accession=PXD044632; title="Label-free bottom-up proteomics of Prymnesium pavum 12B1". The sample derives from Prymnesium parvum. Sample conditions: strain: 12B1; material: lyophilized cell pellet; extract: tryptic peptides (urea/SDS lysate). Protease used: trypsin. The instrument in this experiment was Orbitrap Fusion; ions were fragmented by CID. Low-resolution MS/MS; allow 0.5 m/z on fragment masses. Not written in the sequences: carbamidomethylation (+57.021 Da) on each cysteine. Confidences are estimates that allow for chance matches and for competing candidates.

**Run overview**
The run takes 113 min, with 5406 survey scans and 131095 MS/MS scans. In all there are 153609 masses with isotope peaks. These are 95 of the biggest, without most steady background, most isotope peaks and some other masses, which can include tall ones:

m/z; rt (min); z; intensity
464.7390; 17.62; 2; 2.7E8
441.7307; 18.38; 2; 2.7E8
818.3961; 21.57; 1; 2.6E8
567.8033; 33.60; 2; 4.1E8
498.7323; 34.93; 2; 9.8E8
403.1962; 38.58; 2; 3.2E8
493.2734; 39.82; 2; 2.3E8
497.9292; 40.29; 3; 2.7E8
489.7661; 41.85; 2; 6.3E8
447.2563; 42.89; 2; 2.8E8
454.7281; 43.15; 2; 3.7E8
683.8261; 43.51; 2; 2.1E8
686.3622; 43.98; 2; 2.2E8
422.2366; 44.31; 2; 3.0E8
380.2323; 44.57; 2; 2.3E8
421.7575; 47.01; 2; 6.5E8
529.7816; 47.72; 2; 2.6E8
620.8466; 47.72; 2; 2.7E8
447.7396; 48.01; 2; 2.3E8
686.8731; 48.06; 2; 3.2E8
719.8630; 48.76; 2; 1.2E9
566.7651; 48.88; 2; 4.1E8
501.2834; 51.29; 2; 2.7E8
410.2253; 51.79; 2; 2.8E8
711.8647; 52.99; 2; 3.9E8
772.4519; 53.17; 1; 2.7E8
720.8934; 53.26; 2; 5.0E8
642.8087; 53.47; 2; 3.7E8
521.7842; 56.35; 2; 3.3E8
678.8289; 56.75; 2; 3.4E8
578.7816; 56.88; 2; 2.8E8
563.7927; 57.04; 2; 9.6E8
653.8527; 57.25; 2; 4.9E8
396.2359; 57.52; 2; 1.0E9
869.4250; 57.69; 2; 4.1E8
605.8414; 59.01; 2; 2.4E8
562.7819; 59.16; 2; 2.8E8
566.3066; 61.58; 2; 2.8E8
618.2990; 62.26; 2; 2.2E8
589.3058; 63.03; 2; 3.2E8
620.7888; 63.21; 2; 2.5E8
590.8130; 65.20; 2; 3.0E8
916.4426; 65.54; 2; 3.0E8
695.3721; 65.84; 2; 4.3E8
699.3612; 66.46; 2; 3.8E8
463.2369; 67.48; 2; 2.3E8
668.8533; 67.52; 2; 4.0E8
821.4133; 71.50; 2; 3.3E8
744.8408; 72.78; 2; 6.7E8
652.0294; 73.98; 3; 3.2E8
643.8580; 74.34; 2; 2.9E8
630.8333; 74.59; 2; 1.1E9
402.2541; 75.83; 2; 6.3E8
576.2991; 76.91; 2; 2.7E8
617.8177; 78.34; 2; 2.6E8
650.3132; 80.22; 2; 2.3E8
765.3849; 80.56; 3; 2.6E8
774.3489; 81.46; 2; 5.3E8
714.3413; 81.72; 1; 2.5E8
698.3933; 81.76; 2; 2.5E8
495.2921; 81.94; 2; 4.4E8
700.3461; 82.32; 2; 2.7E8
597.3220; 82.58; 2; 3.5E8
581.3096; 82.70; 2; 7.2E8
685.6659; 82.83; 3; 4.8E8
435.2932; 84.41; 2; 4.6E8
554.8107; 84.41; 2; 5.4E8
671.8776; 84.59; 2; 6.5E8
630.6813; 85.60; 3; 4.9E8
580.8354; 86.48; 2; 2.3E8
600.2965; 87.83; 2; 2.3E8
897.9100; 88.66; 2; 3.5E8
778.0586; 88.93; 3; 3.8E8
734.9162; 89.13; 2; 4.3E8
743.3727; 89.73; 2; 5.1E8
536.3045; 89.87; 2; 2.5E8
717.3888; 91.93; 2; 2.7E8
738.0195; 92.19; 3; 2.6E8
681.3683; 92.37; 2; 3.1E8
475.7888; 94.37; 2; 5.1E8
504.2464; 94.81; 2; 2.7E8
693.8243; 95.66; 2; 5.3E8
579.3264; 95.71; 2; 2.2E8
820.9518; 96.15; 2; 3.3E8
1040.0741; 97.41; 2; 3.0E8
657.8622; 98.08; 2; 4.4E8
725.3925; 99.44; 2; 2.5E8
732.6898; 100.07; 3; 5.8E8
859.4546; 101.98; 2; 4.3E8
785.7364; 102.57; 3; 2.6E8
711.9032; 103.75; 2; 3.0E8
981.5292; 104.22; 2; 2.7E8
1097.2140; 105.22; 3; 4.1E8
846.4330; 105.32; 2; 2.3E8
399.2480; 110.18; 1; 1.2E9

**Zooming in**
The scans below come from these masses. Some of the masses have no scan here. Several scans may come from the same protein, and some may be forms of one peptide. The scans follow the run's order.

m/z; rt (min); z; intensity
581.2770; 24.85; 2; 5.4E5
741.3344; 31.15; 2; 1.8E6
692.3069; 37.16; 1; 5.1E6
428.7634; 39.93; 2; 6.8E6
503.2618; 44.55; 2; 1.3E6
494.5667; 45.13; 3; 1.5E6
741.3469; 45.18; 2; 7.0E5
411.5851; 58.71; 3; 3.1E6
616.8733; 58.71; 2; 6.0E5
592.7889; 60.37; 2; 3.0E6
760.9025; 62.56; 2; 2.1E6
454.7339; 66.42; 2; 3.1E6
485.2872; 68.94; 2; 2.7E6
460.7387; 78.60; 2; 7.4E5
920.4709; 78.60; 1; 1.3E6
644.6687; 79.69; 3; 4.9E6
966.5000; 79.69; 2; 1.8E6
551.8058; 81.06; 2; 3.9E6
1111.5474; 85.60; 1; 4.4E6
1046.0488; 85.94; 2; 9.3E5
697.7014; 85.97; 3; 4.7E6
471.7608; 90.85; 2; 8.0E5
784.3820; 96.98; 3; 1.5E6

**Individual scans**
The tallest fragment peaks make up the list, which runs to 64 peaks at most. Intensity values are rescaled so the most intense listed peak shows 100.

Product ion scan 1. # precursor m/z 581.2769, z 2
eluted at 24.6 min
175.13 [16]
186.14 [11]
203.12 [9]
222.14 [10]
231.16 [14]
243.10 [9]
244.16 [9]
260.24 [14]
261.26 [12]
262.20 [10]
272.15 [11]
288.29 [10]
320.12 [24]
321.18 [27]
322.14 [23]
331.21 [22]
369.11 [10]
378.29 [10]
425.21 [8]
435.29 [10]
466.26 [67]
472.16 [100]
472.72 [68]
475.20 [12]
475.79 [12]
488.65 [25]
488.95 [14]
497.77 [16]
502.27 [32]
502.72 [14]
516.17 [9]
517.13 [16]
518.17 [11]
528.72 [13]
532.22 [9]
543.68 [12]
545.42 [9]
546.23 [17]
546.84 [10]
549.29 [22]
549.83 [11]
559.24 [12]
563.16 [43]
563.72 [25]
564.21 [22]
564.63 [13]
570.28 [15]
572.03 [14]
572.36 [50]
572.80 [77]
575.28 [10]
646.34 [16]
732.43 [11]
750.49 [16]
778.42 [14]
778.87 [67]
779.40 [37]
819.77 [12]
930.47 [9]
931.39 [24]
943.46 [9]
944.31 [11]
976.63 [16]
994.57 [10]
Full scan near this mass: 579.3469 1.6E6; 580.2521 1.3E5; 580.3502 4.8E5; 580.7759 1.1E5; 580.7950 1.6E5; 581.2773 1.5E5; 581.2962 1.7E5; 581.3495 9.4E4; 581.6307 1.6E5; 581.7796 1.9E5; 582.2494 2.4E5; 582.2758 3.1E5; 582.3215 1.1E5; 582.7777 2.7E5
Fragment assignments: none made
Assignment: no reliable match

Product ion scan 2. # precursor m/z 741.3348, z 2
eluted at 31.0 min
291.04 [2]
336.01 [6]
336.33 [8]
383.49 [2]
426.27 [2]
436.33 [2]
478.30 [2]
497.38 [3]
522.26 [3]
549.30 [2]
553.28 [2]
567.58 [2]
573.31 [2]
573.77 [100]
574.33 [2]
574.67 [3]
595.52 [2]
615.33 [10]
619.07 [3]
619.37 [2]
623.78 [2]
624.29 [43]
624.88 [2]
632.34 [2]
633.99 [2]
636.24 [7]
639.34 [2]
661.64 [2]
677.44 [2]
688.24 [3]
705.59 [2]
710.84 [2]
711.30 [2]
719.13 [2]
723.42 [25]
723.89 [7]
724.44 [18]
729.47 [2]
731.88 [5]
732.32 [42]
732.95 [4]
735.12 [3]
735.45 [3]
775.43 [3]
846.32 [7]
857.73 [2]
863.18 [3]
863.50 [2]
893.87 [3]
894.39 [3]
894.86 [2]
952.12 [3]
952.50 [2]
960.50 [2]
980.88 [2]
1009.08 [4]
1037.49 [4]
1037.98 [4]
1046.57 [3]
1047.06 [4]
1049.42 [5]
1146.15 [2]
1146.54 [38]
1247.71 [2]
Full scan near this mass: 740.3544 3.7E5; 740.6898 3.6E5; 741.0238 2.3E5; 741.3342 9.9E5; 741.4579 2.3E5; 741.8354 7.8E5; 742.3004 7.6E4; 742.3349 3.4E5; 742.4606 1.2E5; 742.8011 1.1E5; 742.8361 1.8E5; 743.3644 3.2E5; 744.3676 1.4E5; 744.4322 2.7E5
Fragment assignments: y10++ 573.77, y11++ 624.29, precursor-H2O++ 732.32, y10 1146.54, y11-H2O++ 615.33, b3 336.33, y5 636.24, y9 1049.42, y4 522.26, y6 735.45, y11 1247.71
Assignment: AYTPGEQVNNCTK
Confidence: 99%
Source protein: Imidazole acetol-phosphate transaminase (AB1Y20_019161, A0AB34JTP3)

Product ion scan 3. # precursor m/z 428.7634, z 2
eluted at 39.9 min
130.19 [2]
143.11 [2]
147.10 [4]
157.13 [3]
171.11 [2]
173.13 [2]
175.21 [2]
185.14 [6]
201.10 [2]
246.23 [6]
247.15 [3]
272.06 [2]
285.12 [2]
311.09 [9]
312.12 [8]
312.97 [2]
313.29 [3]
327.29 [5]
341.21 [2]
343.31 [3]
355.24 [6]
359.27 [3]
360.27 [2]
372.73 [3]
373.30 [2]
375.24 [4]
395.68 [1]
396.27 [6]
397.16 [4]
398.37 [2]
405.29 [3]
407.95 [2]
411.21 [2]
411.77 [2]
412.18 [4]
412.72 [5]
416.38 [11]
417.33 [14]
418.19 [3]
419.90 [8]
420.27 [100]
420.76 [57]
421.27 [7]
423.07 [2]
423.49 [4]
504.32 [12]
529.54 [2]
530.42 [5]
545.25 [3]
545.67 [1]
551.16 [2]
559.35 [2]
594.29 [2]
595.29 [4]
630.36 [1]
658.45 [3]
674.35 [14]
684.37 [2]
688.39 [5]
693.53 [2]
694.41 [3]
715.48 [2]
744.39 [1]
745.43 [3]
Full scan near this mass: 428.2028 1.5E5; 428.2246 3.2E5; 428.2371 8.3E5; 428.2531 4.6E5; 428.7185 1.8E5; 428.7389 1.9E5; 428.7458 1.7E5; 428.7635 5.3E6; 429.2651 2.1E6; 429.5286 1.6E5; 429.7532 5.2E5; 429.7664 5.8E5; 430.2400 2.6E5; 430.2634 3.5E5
Fragment assignments: none made
Assignment: unassigned

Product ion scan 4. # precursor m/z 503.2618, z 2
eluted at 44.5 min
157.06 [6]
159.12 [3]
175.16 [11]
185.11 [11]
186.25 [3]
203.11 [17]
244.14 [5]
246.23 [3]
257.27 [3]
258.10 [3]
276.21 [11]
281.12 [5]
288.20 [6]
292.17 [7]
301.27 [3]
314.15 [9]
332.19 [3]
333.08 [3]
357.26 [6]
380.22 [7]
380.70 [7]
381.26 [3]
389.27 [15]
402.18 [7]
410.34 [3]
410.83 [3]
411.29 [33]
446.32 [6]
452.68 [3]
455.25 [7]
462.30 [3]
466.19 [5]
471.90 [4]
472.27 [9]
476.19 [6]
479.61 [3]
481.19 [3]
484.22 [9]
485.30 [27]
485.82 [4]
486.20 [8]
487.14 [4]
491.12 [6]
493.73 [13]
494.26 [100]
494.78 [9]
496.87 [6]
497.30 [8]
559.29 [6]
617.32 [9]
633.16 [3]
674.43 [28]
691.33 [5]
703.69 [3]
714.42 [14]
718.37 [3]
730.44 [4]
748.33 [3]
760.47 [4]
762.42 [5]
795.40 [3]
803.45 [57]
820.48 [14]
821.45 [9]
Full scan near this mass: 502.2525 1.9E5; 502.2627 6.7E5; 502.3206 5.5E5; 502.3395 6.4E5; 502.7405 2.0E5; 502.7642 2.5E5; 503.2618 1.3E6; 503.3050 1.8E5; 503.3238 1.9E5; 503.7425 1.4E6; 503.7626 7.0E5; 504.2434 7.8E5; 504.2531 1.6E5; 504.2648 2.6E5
Fragment assignments: precursor-H2O++ 494.26, y7 803.45, y6 674.43, b2 203.11, y3 389.27, y2 276.21, y1 or a2 175.16, b2-H2O 185.11, b5-H2O 484.22, b3-H2O 314.15, b6 or y5 617.32, b7 730.44, b3 332.19
Assignment: TTEGLDITR
Confidence: 99%
Source protein: Uncharacterized protein (AB1Y20_023321, A0AB34JDQ5)

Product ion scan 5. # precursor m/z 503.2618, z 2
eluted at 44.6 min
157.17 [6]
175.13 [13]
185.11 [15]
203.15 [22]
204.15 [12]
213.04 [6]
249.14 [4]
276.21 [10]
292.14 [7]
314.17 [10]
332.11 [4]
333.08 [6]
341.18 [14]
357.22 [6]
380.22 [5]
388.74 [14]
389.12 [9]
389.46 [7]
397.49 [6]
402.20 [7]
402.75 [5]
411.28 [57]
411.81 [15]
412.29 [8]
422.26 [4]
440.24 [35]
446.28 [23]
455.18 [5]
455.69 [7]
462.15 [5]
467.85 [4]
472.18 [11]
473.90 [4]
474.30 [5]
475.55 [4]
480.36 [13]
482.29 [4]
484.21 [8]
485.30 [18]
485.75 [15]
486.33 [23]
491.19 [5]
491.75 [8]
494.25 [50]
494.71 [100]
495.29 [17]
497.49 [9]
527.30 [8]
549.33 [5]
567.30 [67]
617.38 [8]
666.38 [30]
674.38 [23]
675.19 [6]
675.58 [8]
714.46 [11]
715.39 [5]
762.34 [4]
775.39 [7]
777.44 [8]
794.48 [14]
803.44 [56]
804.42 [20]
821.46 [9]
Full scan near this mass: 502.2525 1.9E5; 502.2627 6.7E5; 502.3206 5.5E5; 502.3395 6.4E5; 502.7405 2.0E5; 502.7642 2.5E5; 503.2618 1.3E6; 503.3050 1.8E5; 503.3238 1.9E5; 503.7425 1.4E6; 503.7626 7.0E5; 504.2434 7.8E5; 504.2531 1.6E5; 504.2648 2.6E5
The same precursor as scan 4 and at about the same time. Shared peaks include that scan's b2, b3, y2, y6 and y7.
Fragment assignments: y7 803.44, precursor-H2O++ 494.25, y6 674.38, b2 203.15, y7 13C 804.42, b2-H2O 185.11, y1 or a2 175.13, y2 276.21, b3-H2O 314.17, b4 or y3 389.12, b5-H2O 484.21, y5 617.38, y7++ 402.20, y6 13C 675.19, y1-H2O 157.17, a5 474.30, b3 332.11
Assignment: TTEGLDITR
Confidence: 99%
Source protein: Uncharacterized protein (AB1Y20_023321, A0AB34JDQ5)

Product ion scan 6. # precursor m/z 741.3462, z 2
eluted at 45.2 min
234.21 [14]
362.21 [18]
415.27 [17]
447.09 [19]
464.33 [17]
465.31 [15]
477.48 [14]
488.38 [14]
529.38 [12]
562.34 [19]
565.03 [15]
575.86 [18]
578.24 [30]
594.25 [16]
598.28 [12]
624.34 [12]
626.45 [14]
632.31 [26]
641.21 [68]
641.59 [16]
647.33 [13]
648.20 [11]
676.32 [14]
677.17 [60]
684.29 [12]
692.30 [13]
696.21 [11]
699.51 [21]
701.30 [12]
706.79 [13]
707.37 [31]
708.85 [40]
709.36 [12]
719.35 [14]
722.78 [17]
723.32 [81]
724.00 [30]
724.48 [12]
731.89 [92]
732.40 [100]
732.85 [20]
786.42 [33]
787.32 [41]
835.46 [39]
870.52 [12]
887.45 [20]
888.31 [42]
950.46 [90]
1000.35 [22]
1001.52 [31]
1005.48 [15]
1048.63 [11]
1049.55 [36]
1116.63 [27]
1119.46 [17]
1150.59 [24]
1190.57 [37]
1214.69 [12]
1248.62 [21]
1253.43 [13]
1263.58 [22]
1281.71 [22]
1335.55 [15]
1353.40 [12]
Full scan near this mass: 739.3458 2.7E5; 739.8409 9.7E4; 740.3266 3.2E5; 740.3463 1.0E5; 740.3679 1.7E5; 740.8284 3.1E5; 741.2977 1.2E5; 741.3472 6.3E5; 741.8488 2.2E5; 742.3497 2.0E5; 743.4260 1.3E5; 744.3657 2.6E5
Fragment assignments: precursor-H2O++ 732.40, y8 950.46, y11++ 641.21, y7 835.46, y9 1049.55, y6 707.37, y5 578.24, y10 1150.59, y11 1281.71, y11-H2O 1263.58, b11 1248.62, b8-NH3 887.45, y10++ 575.86, b4-H2O 415.27, b12 1335.55, b9 1005.48, y2 234.21, b6 647.33
Assignment: AEMTVDKETGWSK
Confidence: 99%
Source protein: Uncharacterized protein (AB1Y20_007582, A0AB34IZ76)

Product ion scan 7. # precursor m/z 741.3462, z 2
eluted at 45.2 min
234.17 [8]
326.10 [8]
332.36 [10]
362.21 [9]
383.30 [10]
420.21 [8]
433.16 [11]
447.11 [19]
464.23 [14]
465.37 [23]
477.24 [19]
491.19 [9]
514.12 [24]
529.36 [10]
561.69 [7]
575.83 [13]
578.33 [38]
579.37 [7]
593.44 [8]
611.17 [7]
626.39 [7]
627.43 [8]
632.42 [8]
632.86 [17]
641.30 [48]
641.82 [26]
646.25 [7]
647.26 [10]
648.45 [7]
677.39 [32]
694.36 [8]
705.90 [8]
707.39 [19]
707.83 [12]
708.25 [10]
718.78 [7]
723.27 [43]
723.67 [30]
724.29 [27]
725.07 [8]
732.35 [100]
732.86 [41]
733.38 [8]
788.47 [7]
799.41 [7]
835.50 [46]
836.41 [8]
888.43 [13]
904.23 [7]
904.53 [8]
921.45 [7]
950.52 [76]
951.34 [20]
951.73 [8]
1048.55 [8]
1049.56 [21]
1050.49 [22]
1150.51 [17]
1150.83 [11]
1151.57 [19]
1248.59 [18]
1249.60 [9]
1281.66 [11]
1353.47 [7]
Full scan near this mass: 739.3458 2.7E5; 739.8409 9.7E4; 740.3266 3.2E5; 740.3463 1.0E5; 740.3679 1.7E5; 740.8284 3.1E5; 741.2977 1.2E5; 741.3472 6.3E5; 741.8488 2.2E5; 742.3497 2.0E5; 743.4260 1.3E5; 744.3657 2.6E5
Same precursor as scan 6 and at about the same time. Recurring here: scan 6's y6, y7, y8, y9, y10, y10++, y11 and y11++.
Fragment assignments: precursor-H2O++ 732.35, y8 950.52, y11++ 641.30, y7 835.50, y5 578.33, y9 1049.56, y8 13C 951.34, y6 707.39, y4 477.24, b11 1248.59, y10 1150.51, y10++ 575.83, y11 1281.66, b4 433.16, b6 647.26, b11 13C 1249.60, y2 234.17, y12++ 705.90, b8 904.53, y7 13C 836.41, y11-H2O++ 632.42, y3 420.21, y5 13C 579.37
Assignment: AEMTVDKETGWSK
Confidence: 99%
Source protein: Uncharacterized protein (AB1Y20_007582, A0AB34IZ76)

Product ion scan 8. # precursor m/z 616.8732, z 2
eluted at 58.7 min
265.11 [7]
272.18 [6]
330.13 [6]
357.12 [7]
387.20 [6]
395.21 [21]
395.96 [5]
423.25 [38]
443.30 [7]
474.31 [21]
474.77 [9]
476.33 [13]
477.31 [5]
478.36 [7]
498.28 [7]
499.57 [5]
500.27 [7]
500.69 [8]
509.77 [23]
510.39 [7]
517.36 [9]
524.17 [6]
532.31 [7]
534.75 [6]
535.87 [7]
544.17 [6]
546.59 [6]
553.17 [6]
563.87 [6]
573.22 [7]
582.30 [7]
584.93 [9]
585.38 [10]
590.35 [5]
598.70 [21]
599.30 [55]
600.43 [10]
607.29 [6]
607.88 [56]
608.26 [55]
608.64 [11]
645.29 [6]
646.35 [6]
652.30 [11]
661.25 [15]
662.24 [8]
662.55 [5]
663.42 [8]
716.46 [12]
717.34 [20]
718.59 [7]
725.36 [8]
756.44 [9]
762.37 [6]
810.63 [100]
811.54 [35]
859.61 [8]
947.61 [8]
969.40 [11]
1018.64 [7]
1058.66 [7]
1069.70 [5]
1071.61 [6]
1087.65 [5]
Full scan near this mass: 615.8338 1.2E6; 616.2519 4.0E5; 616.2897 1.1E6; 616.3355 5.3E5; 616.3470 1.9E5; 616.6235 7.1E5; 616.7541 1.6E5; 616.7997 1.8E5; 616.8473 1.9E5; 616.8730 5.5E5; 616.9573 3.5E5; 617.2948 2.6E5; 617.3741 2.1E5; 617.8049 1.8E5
Fragment assignments: y7 810.63, precursor-H2O++ 607.88, y5 599.30, b4 423.25, y7 13C 811.54, y9++ 509.77, a4 395.21, y8++ 474.31, b7-NH3 716.46, y5 13C 600.43, y8 947.61, y9 1018.64, y4 500.27, b10 1058.66, y3 387.20
Assignment: LTAHPNVLVLR
Confidence: 99%
Source protein: Imidazole acetol-phosphate transaminase (AB1Y20_019161, A0AB34JTP3)

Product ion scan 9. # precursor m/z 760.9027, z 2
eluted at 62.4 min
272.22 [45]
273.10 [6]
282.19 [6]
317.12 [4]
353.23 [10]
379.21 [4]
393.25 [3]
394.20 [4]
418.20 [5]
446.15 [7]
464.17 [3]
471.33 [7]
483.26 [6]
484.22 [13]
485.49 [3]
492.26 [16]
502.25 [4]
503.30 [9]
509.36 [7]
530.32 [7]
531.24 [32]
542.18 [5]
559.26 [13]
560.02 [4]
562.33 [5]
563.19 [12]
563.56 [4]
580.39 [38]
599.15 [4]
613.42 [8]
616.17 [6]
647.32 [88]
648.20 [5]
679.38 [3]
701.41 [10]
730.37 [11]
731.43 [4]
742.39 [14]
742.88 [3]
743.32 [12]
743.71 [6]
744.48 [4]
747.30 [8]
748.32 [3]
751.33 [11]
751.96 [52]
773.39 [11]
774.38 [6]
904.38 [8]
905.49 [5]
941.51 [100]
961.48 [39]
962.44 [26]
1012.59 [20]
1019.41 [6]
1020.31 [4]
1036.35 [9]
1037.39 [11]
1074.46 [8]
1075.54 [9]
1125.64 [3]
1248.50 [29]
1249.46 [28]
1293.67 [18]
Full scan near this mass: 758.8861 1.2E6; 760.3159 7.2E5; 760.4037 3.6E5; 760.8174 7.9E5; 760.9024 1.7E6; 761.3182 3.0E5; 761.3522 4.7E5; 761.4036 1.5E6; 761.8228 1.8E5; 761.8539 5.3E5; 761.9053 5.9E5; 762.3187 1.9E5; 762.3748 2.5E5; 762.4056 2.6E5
Fragment assignments: y8 941.51, y12++ 647.32, precursor-H2O++ 751.96, b6 580.39, y9 1012.59, y12 1293.67, b5-NH3 492.26, b6-NH3 or y10++ 563.19, y6-NH3 730.37, y6 747.30, b5 509.36, y8++ 471.33, b6-H2O 562.33, y6-NH3 13C 731.43, b4-NH3 379.21, y10 1125.64, y6 13C 748.32
Assignment: QVPALAPPVSEQER
Confidence: 99%
Source protein: Monogalactosyldiacylglycerol synthase (AB1Y20_001739, A0AB34KE45)

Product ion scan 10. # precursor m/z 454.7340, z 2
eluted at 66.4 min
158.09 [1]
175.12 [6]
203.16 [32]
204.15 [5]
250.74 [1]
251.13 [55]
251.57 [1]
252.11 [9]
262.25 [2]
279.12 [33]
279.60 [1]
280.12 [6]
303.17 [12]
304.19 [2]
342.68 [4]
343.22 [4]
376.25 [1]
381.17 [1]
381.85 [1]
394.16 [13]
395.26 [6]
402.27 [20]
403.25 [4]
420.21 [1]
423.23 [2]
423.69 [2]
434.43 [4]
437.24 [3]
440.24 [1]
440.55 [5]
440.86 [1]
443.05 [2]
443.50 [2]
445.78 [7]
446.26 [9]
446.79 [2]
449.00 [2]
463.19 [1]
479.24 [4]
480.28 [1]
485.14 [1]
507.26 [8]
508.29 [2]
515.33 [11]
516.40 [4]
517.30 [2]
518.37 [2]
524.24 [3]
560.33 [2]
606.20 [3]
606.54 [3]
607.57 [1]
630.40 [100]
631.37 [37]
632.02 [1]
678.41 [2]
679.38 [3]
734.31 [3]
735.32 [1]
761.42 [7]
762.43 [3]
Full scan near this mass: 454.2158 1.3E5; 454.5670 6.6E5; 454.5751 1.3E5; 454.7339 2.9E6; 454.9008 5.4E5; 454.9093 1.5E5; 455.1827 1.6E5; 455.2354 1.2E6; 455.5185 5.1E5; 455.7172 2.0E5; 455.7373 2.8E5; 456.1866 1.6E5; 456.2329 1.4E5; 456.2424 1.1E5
Fragment assignments: y5 630.40, a2 251.13, y5 13C 631.37, b2 279.12, y3 402.27, b3 394.16, y2 303.17, y4 515.33, b4 507.26, precursor-H2O++ 445.78, y6 761.42, y1 175.12, a4 479.24, y3 13C 403.25, y4 13C 516.40, b5 606.20, y6 13C 762.43, b6 734.31, b4 13C 508.29, b6 13C 735.32
Assignment: FMDLVQR
Confidence: 99%
Source protein: Imidazole acetol-phosphate transaminase (AB1Y20_019161, A0AB34JTP3)

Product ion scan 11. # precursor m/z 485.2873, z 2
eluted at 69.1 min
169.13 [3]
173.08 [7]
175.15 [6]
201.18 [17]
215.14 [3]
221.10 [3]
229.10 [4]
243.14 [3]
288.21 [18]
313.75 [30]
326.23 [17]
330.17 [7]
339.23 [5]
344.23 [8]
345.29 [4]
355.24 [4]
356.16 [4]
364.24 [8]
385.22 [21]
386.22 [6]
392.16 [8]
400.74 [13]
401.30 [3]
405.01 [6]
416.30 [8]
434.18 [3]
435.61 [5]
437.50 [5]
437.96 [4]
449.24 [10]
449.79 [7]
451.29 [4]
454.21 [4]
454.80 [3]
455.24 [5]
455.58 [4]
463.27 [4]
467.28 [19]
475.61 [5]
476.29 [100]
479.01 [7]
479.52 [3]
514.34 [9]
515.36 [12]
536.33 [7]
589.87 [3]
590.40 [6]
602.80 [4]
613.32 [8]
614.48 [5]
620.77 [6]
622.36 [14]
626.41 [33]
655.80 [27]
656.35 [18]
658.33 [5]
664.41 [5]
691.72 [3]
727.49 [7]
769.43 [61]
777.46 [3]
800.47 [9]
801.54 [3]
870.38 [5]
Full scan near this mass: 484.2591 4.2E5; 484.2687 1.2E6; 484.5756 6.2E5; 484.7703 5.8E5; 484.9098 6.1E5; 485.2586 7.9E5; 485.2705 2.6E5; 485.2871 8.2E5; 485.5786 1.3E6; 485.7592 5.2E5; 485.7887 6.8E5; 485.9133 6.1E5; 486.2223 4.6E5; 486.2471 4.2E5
Fragment assignments: precursor-H2O++ 476.29, y5 626.41, y5++ 313.75, y2 288.21, b3-H2O 326.23, y6++ 364.24, b3 344.23, y3 416.30, b5-H2O 536.33, y6 727.49, y1 175.15, b6-H2O 664.41, b7-H2O 777.46, a2 215.14, b2 243.14
Assignment: ELTPLQLR
Confidence: 70%

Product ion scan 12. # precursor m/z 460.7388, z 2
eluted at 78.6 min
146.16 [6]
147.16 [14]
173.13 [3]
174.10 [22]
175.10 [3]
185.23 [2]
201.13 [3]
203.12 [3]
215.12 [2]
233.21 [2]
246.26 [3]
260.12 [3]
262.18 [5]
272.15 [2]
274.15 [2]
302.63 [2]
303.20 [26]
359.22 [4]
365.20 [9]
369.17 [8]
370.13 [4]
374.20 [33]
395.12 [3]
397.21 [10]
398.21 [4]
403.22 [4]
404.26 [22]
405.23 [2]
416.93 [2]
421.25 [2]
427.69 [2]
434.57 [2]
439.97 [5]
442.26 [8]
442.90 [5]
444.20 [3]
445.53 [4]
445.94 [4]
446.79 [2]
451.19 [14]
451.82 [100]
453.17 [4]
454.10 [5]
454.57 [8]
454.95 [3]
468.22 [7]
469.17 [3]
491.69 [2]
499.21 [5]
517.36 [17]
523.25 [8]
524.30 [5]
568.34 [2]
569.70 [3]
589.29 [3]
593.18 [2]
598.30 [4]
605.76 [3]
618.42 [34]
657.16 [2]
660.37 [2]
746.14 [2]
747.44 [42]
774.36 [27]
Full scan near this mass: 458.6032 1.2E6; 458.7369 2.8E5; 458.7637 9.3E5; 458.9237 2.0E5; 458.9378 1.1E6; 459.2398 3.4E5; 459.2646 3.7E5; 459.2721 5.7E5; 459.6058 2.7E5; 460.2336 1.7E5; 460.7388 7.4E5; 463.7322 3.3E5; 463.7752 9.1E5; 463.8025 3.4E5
Fragment assignments: precursor-H2O++ 451.82, y7 747.44, y6 618.42, y7++ 374.20, b7 774.36, y3 or b2 303.20, b1 174.10, y4 or b3 404.26, y5 517.36, y1 147.16, y7-H2O++ 365.20, a1 146.16, b4-H2O 499.21, y2 246.26
Assignment: [Acetyl]-METITGVK
Confidence: 99%
Source protein: Uncharacterized protein (AB1Y20_007582, A0AB34IZ76)

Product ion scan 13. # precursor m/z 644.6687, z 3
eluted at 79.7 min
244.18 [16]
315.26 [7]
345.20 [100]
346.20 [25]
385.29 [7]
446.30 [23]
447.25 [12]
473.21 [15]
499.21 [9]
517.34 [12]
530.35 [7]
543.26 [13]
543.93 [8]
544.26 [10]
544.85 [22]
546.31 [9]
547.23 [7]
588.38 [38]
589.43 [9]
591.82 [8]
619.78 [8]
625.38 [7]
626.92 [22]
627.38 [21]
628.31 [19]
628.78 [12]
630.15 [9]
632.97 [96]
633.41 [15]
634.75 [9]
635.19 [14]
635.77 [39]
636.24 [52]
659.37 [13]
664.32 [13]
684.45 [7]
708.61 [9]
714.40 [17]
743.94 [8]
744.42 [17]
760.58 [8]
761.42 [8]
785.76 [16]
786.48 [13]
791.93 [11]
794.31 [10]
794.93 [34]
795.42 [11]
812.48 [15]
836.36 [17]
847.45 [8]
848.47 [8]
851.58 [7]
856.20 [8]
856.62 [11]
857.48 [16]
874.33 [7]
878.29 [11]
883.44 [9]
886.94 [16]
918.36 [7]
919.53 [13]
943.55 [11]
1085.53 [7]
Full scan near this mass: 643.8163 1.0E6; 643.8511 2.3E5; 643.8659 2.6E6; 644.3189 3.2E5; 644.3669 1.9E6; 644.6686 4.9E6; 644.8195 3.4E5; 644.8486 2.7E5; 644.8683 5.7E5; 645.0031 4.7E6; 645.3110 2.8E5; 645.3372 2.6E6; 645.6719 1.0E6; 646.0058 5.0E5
Fragment assignments: y3 345.20, y6 588.38, y4 446.30, b9 714.40, y2 244.18, b6 473.21, y7 659.37, b14++ 543.26, y5 517.34, b12 943.55, y6 13C 589.43, b18++ 708.61, y8 760.58, y9 847.45, b19++ 743.94, b8-H2O 625.38, b14 1085.53, b4 315.26, y10 918.36
Assignment: AAATSAAVAAASAASTAAATTPK
Confidence: 99%
Source protein: Monogalactosyldiacylglycerol synthase (AB1Y20_001739, A0AB34KE45)

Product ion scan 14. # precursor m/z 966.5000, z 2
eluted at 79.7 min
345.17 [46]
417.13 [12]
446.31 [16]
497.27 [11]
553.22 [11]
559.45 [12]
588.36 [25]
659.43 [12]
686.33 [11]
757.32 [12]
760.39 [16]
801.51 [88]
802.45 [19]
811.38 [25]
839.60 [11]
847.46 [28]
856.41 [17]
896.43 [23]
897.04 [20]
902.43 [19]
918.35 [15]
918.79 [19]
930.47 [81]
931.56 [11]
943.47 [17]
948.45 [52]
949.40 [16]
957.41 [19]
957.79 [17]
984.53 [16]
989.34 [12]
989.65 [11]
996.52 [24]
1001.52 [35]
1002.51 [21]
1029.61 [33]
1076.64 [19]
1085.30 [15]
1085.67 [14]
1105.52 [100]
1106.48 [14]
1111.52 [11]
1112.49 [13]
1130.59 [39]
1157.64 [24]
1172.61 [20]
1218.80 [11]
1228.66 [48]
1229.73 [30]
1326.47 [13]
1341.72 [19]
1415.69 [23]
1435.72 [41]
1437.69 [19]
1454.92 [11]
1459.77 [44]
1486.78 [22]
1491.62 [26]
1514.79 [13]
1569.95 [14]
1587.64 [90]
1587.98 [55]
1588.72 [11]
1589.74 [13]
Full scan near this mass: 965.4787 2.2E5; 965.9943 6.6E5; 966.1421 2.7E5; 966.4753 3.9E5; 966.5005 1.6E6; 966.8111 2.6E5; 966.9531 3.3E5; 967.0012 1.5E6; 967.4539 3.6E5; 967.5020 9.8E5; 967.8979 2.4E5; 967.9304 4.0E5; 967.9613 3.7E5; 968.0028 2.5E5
The same neutral mass as scan 13, in a different charge state and at about the same time. Shared peaks include that scan's b12, b14, y3, y4, y6, y7, y8 and y9.
Fragment assignments: b20 1587.98, y3 345.17, y17 1459.77, y13-NH3 1130.59, y9 847.46, y6 588.36, b13-H2O 996.52, b18 1415.69, b19 1486.78, b15 1172.61, y12 1076.64, precursor-H2O++ 957.41, b11 856.41, b12 943.47, y8 760.39, y4 446.31, b14 1085.67, y7 659.43, y11 989.65
Assignment: AAATSAAVAAASAASTAAATTPK
Confidence: 98%
Source protein: Monogalactosyldiacylglycerol synthase (AB1Y20_001739, A0AB34KE45)

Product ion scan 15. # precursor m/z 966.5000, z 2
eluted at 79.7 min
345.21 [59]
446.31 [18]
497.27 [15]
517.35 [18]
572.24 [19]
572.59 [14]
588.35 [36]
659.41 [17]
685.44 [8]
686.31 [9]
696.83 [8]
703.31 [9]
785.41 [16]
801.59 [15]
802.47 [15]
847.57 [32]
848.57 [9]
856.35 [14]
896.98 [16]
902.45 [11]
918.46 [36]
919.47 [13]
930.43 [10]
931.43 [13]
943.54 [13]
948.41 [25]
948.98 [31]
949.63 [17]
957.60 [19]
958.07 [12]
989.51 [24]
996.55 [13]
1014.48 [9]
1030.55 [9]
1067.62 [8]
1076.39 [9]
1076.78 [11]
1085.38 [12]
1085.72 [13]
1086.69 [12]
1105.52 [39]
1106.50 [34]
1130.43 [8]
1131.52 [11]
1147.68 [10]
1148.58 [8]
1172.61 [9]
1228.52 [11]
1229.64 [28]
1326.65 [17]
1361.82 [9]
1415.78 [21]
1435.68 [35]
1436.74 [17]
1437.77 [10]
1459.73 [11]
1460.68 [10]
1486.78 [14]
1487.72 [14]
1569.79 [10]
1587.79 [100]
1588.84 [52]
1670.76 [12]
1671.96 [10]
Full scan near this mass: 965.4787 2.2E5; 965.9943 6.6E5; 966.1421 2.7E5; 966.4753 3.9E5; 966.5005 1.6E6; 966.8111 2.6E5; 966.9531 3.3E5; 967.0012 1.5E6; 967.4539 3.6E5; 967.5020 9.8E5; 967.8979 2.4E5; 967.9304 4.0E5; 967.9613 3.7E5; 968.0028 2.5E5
The same precursor as scan 14 and at about the same time. Recurring here: scan 14's b20, y3, y4, y6, y7, y9, y11 and y17.
Fragment assignments: b20 1587.79, y3 345.21, b20 13C 1588.84, y10 918.46, y6 588.35, y9 847.57, y11 989.51, b18 1415.78, precursor-H2O++ 957.60, y4 446.31, y5 517.35, y7 659.41, b17-H2O 1326.65, b10 785.41, b19 13C 1487.72, b19 1486.78, b11 856.35, b13-H2O 996.55, b12 943.54, y10 13C 919.47, b21-H2O 1670.76, y17 1459.73, y17 13C 1460.68, b20-H2O 1569.79, y13 1147.68, b15 1172.61, y9 13C 848.57, b13 1014.48, b14-H2O 1067.62, y13-NH3 1130.43, y13 13C 1148.58
Assignment: AAATSAAVAAASAASTAAATTPK
Confidence: 99%
Source protein: Monogalactosyldiacylglycerol synthase (AB1Y20_001739, A0AB34KE45)

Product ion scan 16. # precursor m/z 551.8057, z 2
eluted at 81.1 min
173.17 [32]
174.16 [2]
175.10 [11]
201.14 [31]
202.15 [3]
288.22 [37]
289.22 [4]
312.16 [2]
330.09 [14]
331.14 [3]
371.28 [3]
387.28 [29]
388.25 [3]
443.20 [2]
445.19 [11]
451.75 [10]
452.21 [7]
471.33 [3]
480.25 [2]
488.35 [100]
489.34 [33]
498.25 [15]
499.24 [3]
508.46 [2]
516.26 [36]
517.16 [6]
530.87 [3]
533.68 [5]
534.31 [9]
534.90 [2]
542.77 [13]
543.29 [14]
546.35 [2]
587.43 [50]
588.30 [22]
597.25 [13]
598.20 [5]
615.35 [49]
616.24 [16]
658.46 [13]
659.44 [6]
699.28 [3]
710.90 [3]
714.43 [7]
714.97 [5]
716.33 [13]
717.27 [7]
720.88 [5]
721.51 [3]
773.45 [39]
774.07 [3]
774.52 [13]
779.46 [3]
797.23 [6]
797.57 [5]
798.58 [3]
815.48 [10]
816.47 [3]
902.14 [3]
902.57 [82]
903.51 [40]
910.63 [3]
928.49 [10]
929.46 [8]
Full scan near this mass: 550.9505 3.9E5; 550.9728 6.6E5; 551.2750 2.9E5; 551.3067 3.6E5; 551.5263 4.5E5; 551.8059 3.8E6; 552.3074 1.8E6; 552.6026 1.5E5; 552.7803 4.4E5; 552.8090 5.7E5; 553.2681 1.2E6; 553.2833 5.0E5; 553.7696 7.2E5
Fragment assignments: y4 488.35, y8 902.57, y5 587.43, b6 615.35, y8 13C 903.51, y7 773.45, y2 288.22, b5 516.26, y4 13C 489.34, a2 173.17, b2 201.14, y3 387.28, y5 13C 588.30, b6 13C 616.24, b5-H2O 498.25, b3 330.09, precursor-H2O++ 542.77, y6 658.46, b7 716.33, b6-H2O 597.25, y1 175.10, b4 445.19, b8 815.48, y8++ 451.75, b9 928.49, b7 13C 717.27, b5 13C 517.16, y6 13C 659.44, b6-H2O 13C 598.20, y3 13C 388.25, b8 13C 816.47, b5-H2O 13C 499.24, y4-NH3 471.33, y9++ 508.46, b3-H2O 312.16
Assignment: SLEDAVTVLR
Confidence: 99%
Source protein: Transmembrane 9 superfamily member (AB1Y20_023645, A0AB34JEW4)

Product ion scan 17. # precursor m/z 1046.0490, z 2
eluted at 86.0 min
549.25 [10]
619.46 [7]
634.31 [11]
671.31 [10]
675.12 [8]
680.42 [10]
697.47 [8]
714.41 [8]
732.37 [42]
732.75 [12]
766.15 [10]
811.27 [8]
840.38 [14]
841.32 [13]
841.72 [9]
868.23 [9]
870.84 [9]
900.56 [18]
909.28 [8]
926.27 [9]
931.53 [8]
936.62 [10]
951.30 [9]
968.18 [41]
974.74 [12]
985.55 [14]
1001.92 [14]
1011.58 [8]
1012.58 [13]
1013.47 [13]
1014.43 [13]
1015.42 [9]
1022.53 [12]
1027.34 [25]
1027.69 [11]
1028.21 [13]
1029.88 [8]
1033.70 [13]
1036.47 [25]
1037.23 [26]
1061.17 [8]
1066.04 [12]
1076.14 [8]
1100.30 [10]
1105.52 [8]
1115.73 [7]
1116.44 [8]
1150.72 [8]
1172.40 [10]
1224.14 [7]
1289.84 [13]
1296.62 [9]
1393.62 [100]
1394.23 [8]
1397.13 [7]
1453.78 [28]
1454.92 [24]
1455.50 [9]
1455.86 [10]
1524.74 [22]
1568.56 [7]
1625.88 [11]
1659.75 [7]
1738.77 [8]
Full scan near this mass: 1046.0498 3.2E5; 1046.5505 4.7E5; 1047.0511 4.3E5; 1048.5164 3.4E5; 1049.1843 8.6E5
Fragment assignments: y13 1393.62, y18++ 968.18, precursor-H2O++ 1037.23, b11-H2O 1036.47, y14 1524.74, y8 900.56, y15 1625.88, b6-H2O 549.25, b7-H2O 680.42, y12 1296.62, y13++ or y6-NH3 697.47, y16 1738.77, y6 714.41
Assignment: GVPVLTMPTTGHGEQLLNAR
Confidence: 90%
Source protein: Monogalactosyldiacylglycerol synthase (AB1Y20_001739, A0AB34KE45)

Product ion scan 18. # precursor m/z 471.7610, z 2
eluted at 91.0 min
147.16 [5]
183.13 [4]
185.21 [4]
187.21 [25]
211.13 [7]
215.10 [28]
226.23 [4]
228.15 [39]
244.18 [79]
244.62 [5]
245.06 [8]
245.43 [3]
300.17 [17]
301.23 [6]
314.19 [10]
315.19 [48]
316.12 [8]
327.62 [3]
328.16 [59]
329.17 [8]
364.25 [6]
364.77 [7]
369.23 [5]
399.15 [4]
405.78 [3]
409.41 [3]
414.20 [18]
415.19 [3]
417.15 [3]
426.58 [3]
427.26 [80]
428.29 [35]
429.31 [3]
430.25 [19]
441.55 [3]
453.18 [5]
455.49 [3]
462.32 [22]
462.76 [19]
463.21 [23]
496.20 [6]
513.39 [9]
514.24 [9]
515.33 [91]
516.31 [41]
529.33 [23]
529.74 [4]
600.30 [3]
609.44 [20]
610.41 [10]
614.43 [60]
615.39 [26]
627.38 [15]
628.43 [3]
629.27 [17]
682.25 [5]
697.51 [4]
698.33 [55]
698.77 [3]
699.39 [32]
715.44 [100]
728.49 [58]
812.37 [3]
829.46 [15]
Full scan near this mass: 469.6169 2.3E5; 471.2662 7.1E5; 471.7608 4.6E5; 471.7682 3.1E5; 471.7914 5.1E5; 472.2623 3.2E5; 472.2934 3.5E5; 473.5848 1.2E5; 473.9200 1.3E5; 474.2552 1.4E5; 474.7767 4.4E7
Fragment assignments: y5 715.44, y2 244.18, b2 228.15, y4 529.33, precursor-H2O++ 462.76, y3 430.25, b3 414.20, y6 829.46, b4 513.39, b2-NH3 211.13, b4-NH3 496.20, y1 147.16, b5-NH3 682.25, y2-H2O 226.23, y6-NH3 812.37
Assignment: INWVWPK
Confidence: 99%
Source protein: Imidazole acetol-phosphate transaminase (AB1Y20_019161, A0AB34JTP3)

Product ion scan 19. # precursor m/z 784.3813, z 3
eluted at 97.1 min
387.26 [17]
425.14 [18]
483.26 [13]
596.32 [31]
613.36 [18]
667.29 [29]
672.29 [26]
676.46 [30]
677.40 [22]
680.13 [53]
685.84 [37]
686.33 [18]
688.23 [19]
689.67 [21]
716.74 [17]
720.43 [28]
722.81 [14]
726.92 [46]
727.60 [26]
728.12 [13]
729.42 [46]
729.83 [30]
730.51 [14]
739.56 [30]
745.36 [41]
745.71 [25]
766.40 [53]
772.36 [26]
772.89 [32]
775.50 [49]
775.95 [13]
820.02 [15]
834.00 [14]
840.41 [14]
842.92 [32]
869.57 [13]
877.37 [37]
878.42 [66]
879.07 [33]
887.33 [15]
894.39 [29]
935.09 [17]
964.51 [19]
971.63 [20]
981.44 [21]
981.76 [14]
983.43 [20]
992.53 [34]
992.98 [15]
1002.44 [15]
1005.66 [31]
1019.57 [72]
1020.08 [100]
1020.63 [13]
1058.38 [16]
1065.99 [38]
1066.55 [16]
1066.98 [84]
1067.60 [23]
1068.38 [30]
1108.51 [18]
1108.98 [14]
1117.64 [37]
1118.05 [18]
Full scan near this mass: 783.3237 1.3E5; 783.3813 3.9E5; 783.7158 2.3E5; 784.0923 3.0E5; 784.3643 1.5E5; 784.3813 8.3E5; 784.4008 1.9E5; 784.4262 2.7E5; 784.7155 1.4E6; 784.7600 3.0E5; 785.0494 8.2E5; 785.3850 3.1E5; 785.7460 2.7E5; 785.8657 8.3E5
Fragment assignments: b20++ 1066.98, y17++ 878.42, y14++ 729.42, y20++ 1065.99, y13++ 685.84, b21++ 1117.64, y19++ 992.53, y16++ 842.92, b5 596.32, b8 894.39, b6 667.29, y6 672.29, b9 981.44, b9-NH3 964.51, y18++ 935.09, b19++ 1002.44, b16++ 840.41, b4 483.26
Assignment: GYFDLANISPGHNGHVPLNETV
Confidence: 99%
Source protein: Transmembrane 9 superfamily member (AB1Y20_023645, A0AB34JEW4)

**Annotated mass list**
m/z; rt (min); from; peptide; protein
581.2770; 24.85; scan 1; not assigned; -
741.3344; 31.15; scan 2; AYTPGEQVNNCTK; Imidazole acetol-phosphate transaminase (A0AB34JTP3)
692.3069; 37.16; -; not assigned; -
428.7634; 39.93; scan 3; not assigned; -
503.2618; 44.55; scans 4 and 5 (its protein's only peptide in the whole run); TTEGLDITR; Uncharacterized protein (A0AB34JDQ5) (rests on one peptide)
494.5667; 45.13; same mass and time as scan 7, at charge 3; AEMTVDKETGWSK; Uncharacterized protein (A0AB34IZ76)
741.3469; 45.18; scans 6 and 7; AEMTVDKETGWSK; Uncharacterized protein (A0AB34IZ76)
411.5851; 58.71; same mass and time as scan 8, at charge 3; LTAHPNVLVLR; Imidazole acetol-phosphate transaminase (A0AB34JTP3)
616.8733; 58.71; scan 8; LTAHPNVLVLR; Imidazole acetol-phosphate transaminase (A0AB34JTP3)
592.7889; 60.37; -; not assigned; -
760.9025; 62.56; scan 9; QVPALAPPVSEQER; Monogalactosyldiacylglycerol synthase (A0AB34KE45)
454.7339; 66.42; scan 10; FMDLVQR; Imidazole acetol-phosphate transaminase (A0AB34JTP3)
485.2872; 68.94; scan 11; ELTPLQLR (uncertain); -
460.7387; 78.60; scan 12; [Acetyl]-METITGVK; Uncharacterized protein (A0AB34IZ76)
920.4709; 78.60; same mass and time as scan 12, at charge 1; [Acetyl]-METITGVK; Uncharacterized protein (A0AB34IZ76)
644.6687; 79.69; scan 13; AAATSAAVAAASAASTAAATTPK; Monogalactosyldiacylglycerol synthase (A0AB34KE45)
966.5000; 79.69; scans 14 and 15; AAATSAAVAAASAASTAAATTPK; Monogalactosyldiacylglycerol synthase (A0AB34KE45)
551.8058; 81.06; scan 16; SLEDAVTVLR; Transmembrane 9 superfamily member (A0AB34JEW4)
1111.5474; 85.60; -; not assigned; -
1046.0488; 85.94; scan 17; GVPVLTMPTTGHGEQLLNAR; Monogalactosyldiacylglycerol synthase (A0AB34KE45)
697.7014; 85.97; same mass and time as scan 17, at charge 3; GVPVLTMPTTGHGEQLLNAR; Monogalactosyldiacylglycerol synthase (A0AB34KE45)
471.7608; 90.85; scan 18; INWVWPK; Imidazole acetol-phosphate transaminase (A0AB34JTP3)
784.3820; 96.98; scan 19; GYFDLANISPGHNGHVPLNETV; Transmembrane 9 superfamily member (A0AB34JEW4)

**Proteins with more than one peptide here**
- Scans 2, 8, 10 and 18: 4 peptides of Imidazole acetol-phosphate transaminase (AB1Y20_019161, A0AB34JTP3). These scans cover residues 15-27, 217-227, 302-308 and 364-370 of its 383 residues.
- Scans 6, 7 and 12: 2 peptides of Uncharacterized protein (AB1Y20_007582, A0AB34IZ76). These scans cover residues 1-8 and 221-233 of its 271 residues.
- Scans 9, 13, 14, 15 and 17: 3 peptides of Monogalactosyldiacylglycerol synthase (AB1Y20_001739, A0AB34KE45). These scans cover residues 337-356, 420-433 and 435-457 of its 485 residues.
- Scans 16 and 19: 2 peptides of Transmembrane 9 superfamily member (AB1Y20_023645, A0AB34JEW4). These scans cover residues 105-114 and 189-210 of its 210 residues.